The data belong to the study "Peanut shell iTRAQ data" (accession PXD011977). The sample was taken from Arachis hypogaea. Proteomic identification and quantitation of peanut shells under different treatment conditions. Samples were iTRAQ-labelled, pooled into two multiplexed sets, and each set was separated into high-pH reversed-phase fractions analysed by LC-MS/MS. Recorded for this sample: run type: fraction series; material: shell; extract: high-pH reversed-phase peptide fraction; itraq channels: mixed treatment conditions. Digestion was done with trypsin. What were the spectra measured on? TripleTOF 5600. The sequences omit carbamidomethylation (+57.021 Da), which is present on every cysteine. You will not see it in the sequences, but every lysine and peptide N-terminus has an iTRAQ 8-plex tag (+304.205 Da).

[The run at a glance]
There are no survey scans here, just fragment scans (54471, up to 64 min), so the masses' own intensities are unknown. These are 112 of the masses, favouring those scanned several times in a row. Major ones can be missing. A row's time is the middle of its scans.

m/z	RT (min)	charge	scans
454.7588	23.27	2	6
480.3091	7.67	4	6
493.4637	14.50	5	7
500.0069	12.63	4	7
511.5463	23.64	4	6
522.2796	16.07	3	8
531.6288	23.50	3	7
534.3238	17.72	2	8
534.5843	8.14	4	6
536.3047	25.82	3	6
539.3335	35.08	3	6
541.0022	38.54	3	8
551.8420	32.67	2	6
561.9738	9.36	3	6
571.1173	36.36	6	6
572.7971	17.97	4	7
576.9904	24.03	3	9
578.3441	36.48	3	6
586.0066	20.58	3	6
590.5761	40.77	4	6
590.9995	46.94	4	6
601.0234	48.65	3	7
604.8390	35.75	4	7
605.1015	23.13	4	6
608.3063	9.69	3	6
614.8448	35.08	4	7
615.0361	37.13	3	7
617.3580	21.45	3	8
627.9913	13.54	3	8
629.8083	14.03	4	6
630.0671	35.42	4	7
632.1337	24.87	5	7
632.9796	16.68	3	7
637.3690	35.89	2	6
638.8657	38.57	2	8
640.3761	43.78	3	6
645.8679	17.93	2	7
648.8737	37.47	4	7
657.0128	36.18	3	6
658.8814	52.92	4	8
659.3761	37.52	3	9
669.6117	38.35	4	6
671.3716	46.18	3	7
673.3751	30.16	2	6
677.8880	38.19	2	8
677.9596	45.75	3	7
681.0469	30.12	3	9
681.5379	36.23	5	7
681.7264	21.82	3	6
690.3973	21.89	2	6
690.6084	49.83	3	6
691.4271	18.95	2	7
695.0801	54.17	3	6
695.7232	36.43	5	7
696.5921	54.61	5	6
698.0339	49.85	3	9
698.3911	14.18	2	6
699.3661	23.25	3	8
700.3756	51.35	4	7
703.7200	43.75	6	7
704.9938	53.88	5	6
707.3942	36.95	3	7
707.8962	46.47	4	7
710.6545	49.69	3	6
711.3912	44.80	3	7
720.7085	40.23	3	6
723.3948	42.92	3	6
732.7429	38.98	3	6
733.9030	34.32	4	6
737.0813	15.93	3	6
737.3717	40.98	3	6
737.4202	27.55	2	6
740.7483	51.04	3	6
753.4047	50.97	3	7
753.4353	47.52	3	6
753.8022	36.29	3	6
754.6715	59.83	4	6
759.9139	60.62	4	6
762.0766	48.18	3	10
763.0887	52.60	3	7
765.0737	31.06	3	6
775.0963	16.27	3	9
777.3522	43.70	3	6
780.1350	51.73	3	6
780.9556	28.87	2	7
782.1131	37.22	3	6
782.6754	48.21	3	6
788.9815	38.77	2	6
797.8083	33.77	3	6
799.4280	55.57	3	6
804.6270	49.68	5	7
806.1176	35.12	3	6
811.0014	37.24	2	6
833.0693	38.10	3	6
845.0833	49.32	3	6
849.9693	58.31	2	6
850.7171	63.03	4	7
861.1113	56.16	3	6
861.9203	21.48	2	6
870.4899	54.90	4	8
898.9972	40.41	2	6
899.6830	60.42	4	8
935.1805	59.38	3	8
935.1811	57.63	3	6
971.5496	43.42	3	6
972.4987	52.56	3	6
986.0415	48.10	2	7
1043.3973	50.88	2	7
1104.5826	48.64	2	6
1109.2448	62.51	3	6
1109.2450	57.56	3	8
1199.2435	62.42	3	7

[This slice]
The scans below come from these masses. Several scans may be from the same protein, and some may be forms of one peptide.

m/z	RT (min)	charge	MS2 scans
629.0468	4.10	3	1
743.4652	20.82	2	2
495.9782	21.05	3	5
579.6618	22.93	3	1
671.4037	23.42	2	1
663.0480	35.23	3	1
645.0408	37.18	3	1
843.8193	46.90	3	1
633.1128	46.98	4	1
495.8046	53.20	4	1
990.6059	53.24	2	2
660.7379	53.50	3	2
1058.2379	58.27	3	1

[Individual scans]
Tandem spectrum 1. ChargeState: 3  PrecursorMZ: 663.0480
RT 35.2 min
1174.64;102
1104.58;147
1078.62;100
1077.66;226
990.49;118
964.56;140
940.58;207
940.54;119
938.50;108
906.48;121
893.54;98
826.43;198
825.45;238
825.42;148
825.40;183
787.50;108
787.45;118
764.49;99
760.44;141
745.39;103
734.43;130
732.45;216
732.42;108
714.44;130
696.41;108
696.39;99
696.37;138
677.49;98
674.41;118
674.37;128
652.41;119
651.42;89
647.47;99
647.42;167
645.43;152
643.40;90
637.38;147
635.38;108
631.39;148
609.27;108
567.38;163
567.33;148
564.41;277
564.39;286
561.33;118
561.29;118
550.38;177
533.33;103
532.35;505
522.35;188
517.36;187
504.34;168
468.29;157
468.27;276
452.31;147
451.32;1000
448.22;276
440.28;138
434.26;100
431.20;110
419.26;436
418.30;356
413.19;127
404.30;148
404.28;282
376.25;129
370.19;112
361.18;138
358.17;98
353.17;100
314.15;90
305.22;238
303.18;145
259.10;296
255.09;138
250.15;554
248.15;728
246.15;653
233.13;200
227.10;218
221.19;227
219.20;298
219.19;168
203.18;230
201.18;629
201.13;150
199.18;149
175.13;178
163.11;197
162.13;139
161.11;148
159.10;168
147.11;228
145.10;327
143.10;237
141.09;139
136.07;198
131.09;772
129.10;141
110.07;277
Ranked matches:
1) YVEEIAGDELLK - 0.90
From: polyribonucleotide nucleotidyltransferase (Ahy_A06g029041, A0A445CS80)
Interpreted peaks: 451.32: y(1) | 564.39: y(2) | 677.49: y(3) | 760.44: y(11)++ | 468.27: b(1) | 567.33: b(2) | 696.39: b(3) | 825.42: b(4) | 938.50: b(5) | 637.38: y(9)-H2O++ | 440.28: a(1) | 136.07: immonium Y

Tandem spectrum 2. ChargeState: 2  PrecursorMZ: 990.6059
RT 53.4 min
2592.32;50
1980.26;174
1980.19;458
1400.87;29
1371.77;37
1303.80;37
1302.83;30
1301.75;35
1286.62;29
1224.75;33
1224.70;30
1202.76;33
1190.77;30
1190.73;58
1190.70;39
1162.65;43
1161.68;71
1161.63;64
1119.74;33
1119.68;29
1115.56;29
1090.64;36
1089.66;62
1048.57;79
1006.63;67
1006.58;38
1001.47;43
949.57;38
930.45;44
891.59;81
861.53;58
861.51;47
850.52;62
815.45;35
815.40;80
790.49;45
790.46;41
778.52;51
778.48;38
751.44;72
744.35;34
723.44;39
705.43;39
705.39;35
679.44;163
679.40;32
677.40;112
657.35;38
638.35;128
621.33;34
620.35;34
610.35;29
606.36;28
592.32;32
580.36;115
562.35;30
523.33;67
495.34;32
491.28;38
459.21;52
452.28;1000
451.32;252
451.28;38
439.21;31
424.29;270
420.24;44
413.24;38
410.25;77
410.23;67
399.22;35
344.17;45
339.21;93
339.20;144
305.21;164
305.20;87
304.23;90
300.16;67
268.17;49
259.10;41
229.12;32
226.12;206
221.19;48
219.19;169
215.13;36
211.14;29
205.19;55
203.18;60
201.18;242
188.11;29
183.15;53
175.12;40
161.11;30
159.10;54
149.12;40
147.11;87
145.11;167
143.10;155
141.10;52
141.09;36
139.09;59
Ranked matches:
1) FPQIALDLVVEK - 0.99
From: C2H2-type domain-containing protein (Ahy_A08g039428, A0A445BWA0)
Interpreted peaks: 451.32: y(1) | 580.36: y(2) | 679.44: y(3) | 891.59: y(5) | 1006.63: y(6) | 1119.68: y(7) | 1190.73: y(8) | 1303.80: y(9) | 452.28: b(1) | 677.40: b(3) | 790.49: b(4) | 861.51: b(5) | 1400.87: b(10) | 562.35: y(2)-H2O | 424.29: a(1) | 523.33: internal PQIAL | 638.35: internal PQIALD | 305.21: tag ion

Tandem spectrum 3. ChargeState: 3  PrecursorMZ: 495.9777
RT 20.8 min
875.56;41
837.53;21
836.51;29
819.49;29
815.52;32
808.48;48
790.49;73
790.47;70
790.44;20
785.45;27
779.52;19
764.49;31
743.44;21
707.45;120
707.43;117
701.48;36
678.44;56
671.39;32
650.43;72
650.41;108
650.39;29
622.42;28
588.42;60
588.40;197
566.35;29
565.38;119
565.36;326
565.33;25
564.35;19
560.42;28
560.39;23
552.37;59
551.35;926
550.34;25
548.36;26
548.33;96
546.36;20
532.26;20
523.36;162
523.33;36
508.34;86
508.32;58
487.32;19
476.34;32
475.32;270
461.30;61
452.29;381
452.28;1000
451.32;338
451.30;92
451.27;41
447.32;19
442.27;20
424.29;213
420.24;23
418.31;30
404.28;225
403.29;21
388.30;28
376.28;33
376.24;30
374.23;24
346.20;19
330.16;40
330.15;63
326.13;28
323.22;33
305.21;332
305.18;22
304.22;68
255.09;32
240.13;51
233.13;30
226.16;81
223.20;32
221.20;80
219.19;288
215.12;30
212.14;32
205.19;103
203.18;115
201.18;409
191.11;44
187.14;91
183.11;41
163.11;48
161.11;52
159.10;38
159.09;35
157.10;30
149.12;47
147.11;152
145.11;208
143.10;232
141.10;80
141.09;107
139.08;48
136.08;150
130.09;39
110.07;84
Ranked matches:
1) FVVGTLNK - 0.99
From: C2H2-type domain-containing protein (Ahy_A08g039428, A0A445BWA0)
Interpreted peaks: 451.32: y(1) | 565.36: y(2) | 678.44: y(3) | 836.51: y(5) | 452.28: b(1) | 551.35: b(2) | 650.41: b(3) | 707.45: b(4) | 808.48: b(5) | 548.33: y(2)-NH3 | 819.49: y(5)-NH3 | 790.47: b(5)-H2O | 424.29: a(1) | 523.36: a(2) | 622.42: a(3)

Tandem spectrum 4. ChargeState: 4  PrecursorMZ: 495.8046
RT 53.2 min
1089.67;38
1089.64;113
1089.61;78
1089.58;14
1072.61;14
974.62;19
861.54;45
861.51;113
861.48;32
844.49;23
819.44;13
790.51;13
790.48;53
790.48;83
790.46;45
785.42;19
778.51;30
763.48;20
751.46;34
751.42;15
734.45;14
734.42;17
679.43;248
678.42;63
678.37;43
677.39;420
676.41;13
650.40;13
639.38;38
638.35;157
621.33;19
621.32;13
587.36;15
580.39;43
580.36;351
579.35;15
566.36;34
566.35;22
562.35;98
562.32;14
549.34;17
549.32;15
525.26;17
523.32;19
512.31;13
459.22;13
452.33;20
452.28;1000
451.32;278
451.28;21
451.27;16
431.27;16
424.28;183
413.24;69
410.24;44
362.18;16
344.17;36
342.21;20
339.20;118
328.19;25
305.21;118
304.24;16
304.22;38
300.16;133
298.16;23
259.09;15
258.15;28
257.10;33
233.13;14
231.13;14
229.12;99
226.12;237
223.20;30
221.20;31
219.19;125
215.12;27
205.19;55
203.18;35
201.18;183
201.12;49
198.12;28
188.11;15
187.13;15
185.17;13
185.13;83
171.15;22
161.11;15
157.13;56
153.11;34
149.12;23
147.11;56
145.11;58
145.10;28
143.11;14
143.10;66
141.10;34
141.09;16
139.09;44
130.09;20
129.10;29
The same neutral mass as scan 2, in a different charge state and at about the same time. Shared peaks include scan 2's b(1), b(3), b(4), b(5), y(1), y(2) and y(3).
Ranked matches:
1) FPQIALDLVVEK - 0.99
From: C2H2-type domain-containing protein (Ahy_A08g039428, A0A445BWA0)
Interpreted peaks: 451.32: y(1) | 580.36: y(2) | 679.43: y(3) | 778.51: y(4) | 452.28: b(1) | 549.34: b(2) | 677.39: b(3) | 790.48: b(4) | 861.51: b(5) | 974.62: b(6) | 1089.64: b(7) | 562.35: y(2)-H2O | 587.36: y(8)-NH3++ | 844.49: b(5)-NH3 | 1072.61: b(7)-NH3 | 424.28: a(1) | 157.13: internal IA-CO | 185.13: internal IA | 198.12: internal PQ-CO | 201.12: internal LD-CO | 226.12: internal PQ | 229.12: internal LD | 300.16: internal ALD | 328.19: internal DLV | 339.20: internal PQI | 410.24: internal PQIA | 413.24: internal IALD | 523.32: internal PQIAL | 638.35: internal PQIALD | 305.21: tag ion

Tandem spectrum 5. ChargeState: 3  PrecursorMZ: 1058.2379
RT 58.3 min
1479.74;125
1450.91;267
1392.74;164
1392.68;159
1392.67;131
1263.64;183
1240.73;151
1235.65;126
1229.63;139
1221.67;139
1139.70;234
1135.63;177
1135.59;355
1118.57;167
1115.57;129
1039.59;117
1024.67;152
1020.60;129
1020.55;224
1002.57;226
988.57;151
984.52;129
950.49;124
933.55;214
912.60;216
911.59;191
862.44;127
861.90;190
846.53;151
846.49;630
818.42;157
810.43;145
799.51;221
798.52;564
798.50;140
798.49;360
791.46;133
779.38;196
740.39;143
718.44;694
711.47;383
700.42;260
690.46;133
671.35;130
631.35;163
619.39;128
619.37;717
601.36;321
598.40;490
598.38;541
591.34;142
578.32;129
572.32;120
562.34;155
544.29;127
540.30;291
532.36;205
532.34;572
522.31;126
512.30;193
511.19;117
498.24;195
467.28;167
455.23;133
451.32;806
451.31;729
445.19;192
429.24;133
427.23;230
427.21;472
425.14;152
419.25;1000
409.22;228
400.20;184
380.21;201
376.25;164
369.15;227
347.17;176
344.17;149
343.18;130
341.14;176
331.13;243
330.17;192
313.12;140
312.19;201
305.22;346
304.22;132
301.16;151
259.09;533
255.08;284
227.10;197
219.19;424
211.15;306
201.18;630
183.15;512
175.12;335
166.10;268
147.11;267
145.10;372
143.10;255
Ranked matches:
1) NLSVQSSDQESNEPITDLLSLFK - 0.99
From: Uncharacterized protein (Ahy_A05g021717, A0A445CY80)
Interpreted peaks: 451.32: y(1) | 598.38: y(2) | 711.47: y(3) | 798.50: y(4) | 911.59: y(5) | 1024.67: y(6) | 1139.70: y(7) | 1240.73: y(8) | 1450.91: y(10) | 419.25: b(1) | 532.34: b(2) | 619.37: b(3) | 718.44: b(4) | 846.49: b(5) | 1020.55: b(7) | 1135.59: b(8) | 1263.64: b(9) | 1392.68: b(10) | 1479.74: b(11) | 601.36: b(3)-H2O | 700.42: b(4)-H2O | 1002.57: b(7)-H2O | 1118.57: b(8)-NH3 | 1235.65: a(9) | 312.19: internal PIT | 330.17: internal ITD | 341.14: internal NEP | 540.30: internal PITDL | 912.60: y(5) isotope

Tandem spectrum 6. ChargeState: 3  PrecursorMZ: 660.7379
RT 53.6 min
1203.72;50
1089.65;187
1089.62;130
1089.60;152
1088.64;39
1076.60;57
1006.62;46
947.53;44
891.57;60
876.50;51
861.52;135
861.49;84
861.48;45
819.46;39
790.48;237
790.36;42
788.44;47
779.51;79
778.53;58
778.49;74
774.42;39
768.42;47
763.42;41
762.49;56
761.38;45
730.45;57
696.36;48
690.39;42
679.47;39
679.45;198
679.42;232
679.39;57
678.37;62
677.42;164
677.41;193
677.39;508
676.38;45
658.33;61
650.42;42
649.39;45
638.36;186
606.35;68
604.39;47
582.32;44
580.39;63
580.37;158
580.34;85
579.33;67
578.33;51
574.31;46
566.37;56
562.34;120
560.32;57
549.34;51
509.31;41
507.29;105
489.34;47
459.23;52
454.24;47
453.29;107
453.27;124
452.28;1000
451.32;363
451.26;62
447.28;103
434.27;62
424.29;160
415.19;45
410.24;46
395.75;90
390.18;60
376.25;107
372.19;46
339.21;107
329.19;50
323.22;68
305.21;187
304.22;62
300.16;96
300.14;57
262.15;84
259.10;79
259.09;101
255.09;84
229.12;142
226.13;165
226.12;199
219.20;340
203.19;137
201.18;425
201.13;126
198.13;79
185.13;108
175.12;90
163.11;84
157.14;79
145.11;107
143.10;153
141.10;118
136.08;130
Same neutral mass as scan 4, at another charge and at about the same time. Shared peaks include that scan's b(2), b(3), b(4), b(5), b(7), y(1), y(2) and y(3).
Ranked matches:
1) FPQIALDLVVEK - 0.99
From: C2H2-type domain-containing protein (Ahy_A08g039428, A0A445BWA0)
Interpreted peaks: 451.32: y(1) | 580.37: y(2) | 679.42: y(3) | 778.49: y(4) | 891.57: y(5) | 1006.62: y(6) | 452.28: b(1) | 549.34: b(2) | 677.39: b(3) | 790.48: b(4) | 861.52: b(5) | 1089.62: b(7) | 562.34: y(2)-H2O | 424.29: a(1) | 649.39: a(3) | 410.24: internal PQIA | 305.21: tag ion

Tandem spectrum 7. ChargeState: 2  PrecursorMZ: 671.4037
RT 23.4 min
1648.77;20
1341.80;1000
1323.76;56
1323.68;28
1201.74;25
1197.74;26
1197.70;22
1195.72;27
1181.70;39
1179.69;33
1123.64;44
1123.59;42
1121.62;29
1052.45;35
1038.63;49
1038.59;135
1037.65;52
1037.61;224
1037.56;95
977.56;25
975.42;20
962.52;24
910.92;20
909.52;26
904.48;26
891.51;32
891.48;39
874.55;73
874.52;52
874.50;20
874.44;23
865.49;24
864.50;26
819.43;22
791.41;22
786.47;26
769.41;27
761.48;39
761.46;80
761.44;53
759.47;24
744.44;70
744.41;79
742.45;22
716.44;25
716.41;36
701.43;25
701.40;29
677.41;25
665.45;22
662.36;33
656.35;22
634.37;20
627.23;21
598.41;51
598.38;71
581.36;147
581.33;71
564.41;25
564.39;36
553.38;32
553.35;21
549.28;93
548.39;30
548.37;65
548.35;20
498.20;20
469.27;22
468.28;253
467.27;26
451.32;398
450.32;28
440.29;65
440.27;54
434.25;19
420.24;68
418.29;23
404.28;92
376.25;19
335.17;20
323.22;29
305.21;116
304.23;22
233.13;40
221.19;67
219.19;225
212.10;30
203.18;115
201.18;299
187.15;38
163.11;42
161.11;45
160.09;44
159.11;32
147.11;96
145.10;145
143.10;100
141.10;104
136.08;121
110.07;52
Ranked matches: no confident match

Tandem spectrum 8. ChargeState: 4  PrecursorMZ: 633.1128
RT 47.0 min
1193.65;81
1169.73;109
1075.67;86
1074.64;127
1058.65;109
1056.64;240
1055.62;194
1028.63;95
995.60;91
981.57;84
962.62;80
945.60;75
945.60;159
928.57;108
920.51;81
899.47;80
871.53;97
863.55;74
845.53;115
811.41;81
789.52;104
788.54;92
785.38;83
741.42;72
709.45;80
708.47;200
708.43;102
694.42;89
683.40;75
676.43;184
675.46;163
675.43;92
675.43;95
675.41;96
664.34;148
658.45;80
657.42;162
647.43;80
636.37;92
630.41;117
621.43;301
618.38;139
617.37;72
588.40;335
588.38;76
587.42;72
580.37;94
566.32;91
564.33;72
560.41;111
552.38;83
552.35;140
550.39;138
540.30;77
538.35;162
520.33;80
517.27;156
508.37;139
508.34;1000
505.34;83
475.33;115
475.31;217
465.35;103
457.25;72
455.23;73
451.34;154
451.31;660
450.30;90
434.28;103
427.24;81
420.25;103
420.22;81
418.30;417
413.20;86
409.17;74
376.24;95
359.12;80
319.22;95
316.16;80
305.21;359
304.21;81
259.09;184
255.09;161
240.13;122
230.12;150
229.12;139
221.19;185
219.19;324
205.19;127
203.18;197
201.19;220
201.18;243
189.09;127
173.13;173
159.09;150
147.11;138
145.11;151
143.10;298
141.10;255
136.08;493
Ranked matches:
1) LGISLGTQILDENYSLGK - 0.99
From: Protein EXORDIUM (Ahy_B07g086166, A0A444Y952)
Interpreted peaks: 451.31: y(1) | 508.34: y(2) | 621.43: y(3) | 871.53: y(5) | 418.30: b(1) | 475.31: b(2) | 588.40: b(3) | 675.43: b(4) | 845.53: b(6) | 1074.64: b(8) | 657.42: b(4)-H2O | 928.57: b(7)-H2O | 1056.64: b(8)-H2O | 1169.73: b(9)-H2O | 560.41: a(3) | 647.43: a(4) | 136.08: immonium Y | 305.21: tag ion

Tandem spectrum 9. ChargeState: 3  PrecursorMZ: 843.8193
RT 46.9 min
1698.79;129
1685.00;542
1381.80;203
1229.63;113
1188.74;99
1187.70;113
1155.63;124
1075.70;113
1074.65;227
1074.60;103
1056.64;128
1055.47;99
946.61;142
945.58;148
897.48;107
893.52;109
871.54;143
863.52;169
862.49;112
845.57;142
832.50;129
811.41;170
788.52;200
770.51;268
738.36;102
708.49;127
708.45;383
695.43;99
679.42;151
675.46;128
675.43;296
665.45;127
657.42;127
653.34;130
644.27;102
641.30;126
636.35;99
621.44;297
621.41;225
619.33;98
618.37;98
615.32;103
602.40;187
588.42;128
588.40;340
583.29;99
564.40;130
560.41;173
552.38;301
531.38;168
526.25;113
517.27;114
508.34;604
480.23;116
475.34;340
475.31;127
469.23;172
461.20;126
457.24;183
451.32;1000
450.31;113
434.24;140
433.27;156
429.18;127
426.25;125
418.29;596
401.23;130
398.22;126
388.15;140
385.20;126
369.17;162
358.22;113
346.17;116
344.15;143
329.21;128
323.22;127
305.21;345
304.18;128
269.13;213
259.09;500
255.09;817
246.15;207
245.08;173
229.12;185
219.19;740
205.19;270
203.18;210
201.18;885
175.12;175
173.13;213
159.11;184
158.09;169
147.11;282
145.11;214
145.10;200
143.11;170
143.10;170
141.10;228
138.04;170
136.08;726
The same neutral mass as scan 8, at another charge and at about the same time. The peaks in common include that scan's b(1), b(2), b(3), b(4), b(8), y(1) and y(2).
Ranked matches:
1) LGISLGTQILDENYSLGK - 0.99
From: Protein EXORDIUM (Ahy_B07g086166, A0A444Y952)
Interpreted peaks: 451.32: y(1) | 508.34: y(2) | 621.41: y(3) | 708.45: y(4) | 1229.63: y(8) | 615.32: y(8)++ | 418.29: b(1) | 475.31: b(2) | 588.40: b(3) | 675.43: b(4) | 788.52: b(5) | 1074.65: b(8) | 246.15: y(2)-NH3++ | 657.42: b(4)-H2O | 770.51: b(5)-H2O | 1056.64: b(8)-H2O | 560.41: a(3) | 136.08: immonium Y | 305.21: tag ion

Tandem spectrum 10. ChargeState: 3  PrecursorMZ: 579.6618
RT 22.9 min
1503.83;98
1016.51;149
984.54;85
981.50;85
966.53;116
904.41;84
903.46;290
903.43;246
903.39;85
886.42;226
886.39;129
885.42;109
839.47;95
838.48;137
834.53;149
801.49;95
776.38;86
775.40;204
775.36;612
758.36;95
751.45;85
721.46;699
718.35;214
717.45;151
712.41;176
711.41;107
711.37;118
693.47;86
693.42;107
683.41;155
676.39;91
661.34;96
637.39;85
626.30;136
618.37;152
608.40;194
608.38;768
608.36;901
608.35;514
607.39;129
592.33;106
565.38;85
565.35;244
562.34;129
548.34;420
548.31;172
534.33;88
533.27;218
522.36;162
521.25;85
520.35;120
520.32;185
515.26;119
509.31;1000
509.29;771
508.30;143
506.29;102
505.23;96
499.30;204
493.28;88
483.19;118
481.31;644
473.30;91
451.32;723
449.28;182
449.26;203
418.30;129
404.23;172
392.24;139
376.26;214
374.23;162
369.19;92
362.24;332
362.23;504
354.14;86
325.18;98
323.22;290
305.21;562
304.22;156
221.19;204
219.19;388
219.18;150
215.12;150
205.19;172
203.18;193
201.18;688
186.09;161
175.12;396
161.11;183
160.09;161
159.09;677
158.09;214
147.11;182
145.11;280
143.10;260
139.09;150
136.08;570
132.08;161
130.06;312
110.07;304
Ranked matches:
1) GFVLLQGGQEQTR - 0.99
From: Xaa-Pro dipeptidase (Ahy_B03g064700, A0A445A065)
Interpreted peaks: 175.12: y(1) | 404.23: y(3) | 533.27: y(4) | 661.34: y(5) | 718.35: y(6) | 775.36: y(7) | 903.43: y(8) | 1016.51: y(9) | 362.23: b(1) | 509.31: b(2) | 608.36: b(3) | 721.46: b(4) | 834.53: b(5) | 158.09: y(1)-NH3 | 515.26: y(4)-H2O | 758.36: y(7)-NH3 | 885.42: y(8)-H2O | 886.39: y(8)-NH3 | 481.31: a(2)

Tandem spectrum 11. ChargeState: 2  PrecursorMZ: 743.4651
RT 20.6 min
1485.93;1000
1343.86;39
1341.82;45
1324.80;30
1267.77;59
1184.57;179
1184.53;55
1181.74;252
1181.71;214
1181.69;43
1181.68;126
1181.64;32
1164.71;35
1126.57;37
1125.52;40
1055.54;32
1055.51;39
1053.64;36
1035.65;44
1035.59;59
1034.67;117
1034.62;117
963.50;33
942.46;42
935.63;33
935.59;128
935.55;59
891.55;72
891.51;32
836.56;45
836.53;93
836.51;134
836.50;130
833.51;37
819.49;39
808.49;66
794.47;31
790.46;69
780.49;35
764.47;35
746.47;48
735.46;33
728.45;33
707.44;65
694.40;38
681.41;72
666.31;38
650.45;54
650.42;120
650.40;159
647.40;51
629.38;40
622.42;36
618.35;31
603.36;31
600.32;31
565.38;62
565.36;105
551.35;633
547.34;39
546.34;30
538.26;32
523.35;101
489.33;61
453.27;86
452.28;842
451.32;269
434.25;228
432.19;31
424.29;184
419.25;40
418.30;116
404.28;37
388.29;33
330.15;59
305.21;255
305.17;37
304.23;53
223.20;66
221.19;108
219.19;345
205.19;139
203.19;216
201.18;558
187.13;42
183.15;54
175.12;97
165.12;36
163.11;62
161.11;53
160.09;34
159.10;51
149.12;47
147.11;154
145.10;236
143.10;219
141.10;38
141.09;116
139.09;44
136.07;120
Same neutral mass as scan 3, in a different charge state and at about the same time. Recurring here: that scan's b(1), b(2), b(3), b(4), b(5), y(1), y(2) and y(5).
Ranked matches:
1) FVVGTLNK - 0.99
From: C2H2-type domain-containing protein (Ahy_A08g039428, A0A445BWA0)
Interpreted peaks: 451.32: y(1) | 565.36: y(2) | 836.51: y(5) | 935.59: y(6) | 1034.67: y(7) | 452.28: b(1) | 551.35: b(2) | 650.42: b(3) | 707.44: b(4) | 808.49: b(5) | 819.49: y(5)-NH3 | 790.46: b(5)-H2O | 424.29: a(1) | 523.35: a(2) | 622.42: a(3) | 780.49: a(5) | 1485.93: precursor

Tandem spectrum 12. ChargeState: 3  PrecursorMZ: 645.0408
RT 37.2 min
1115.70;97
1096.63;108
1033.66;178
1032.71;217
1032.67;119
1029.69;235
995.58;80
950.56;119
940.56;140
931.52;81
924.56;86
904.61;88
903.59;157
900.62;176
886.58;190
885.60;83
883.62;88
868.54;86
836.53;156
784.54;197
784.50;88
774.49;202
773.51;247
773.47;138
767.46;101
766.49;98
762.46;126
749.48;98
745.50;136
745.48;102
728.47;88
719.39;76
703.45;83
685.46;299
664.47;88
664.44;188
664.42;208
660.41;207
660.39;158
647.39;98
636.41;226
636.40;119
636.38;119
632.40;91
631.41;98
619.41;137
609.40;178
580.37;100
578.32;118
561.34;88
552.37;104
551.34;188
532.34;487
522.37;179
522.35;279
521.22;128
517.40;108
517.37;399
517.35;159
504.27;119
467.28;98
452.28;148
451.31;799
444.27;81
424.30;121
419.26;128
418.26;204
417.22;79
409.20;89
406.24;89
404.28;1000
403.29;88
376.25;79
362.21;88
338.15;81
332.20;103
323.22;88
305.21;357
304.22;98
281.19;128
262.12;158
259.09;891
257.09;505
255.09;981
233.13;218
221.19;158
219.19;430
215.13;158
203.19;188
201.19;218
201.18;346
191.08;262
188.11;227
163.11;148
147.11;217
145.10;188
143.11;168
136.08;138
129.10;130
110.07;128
Ranked matches: unidentified

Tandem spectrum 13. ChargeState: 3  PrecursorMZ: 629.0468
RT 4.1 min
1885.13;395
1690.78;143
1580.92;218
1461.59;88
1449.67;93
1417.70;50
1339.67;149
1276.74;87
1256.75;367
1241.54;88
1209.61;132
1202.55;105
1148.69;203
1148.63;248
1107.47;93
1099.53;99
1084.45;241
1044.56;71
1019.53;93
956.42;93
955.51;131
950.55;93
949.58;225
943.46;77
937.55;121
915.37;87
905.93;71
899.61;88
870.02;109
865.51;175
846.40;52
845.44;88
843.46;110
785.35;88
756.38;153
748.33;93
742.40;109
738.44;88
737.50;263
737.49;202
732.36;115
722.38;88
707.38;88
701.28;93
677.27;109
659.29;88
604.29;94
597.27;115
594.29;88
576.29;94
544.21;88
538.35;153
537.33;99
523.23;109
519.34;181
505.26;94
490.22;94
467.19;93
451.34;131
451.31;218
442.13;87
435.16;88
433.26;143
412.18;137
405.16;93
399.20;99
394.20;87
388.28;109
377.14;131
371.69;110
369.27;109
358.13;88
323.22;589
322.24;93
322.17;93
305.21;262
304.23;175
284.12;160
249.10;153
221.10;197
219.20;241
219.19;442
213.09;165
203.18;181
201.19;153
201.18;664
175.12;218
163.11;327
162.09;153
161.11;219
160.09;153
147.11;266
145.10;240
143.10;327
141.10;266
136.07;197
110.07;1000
Ranked matches:
1) KPDAQAGASK - 0.90
From: C2H2-type domain-containing protein (Ahy_A08g039428, A0A445BWA0)
Interpreted peaks: 451.31: y(1) | 538.35: y(2) | 865.51: y(6) | 433.26: y(6)++ | 1148.63: y(9) | 737.50: b(1) | 949.58: b(3) | 1148.69: b(5) | 1276.74: b(7) | 1885.13: precursor

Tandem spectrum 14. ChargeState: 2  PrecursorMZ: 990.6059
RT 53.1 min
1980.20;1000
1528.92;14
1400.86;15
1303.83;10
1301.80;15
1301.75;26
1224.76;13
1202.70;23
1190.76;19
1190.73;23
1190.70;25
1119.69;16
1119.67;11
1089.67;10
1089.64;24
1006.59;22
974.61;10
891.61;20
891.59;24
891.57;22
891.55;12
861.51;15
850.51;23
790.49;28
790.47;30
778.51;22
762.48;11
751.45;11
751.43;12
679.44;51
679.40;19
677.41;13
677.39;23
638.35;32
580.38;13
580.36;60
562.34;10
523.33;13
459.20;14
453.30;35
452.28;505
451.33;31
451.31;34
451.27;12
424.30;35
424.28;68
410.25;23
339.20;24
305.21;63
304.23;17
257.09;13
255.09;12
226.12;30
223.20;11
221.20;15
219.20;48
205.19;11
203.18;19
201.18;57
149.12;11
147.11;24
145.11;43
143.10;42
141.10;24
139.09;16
Same precursor as scan 2 and at about the same time. The peaks in common include that scan's b(10), y(1), y(2), y(3), y(5), y(7), y(8) and y(9).
Ranked matches:
1) FPQIALDLVVEK - 0.99
From: C2H2-type domain-containing protein (Ahy_A08g039428, A0A445BWA0)
Interpreted peaks: 451.31: y(1) | 580.36: y(2) | 679.44: y(3) | 778.51: y(4) | 891.57: y(5) | 1006.59: y(6) | 1119.69: y(7) | 1190.73: y(8) | 1303.83: y(9) | 1528.92: y(11) | 452.28: b(1) | 677.39: b(3) | 790.47: b(4) | 861.51: b(5) | 974.61: b(6) | 1089.64: b(7) | 1202.70: b(8) | 1301.80: b(9) | 1400.86: b(10) | 562.34: y(2)-H2O | 424.28: a(1) | 762.48: a(4) | 1980.20: precursor | 339.20: internal PQI | 638.35: internal PQIALD | 305.21: tag ion

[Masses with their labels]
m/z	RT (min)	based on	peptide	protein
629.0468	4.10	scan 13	KPDAQAGASK	C2H2-type domain-containing protein (A0A445BWA0)
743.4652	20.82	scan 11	FVVGTLNK	C2H2-type domain-containing protein (A0A445BWA0)
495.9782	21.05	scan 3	FVVGTLNK	C2H2-type domain-containing protein (A0A445BWA0)
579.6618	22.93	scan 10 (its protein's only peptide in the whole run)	GFVLLQGGQEQTR	Xaa-Pro dipeptidase (A0A445A065) (rests on one peptide)
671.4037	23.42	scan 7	unlabelled	-
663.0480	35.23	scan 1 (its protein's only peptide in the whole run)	YVEEIAGDELLK	polyribonucleotide nucleotidyltransferase (A0A445CS80) (rests on one peptide)
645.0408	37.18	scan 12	unlabelled	-
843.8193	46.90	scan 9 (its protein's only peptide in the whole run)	LGISLGTQILDENYSLGK	Protein EXORDIUM (A0A444Y952) (rests on one peptide)
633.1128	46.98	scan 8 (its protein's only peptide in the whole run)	LGISLGTQILDENYSLGK	Protein EXORDIUM (A0A444Y952) (rests on one peptide)
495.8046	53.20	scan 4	FPQIALDLVVEK	C2H2-type domain-containing protein (A0A445BWA0)
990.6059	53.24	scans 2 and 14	FPQIALDLVVEK	C2H2-type domain-containing protein (A0A445BWA0)
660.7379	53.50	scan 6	FPQIALDLVVEK	C2H2-type domain-containing protein (A0A445BWA0)
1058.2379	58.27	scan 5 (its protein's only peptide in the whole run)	NLSVQSSDQESNEPITDLLSLFK	Uncharacterized protein (A0A445CY80) (rests on one peptide)

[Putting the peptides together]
- Scans 2, 3, 4, 6, 11, 13 and 14: 3 peptides of C2H2-type domain-containing protein (Ahy_A08g039428, A0A445BWA0). These scans cover residues 55-62, 65-76 and 119-128 of its 293 residues.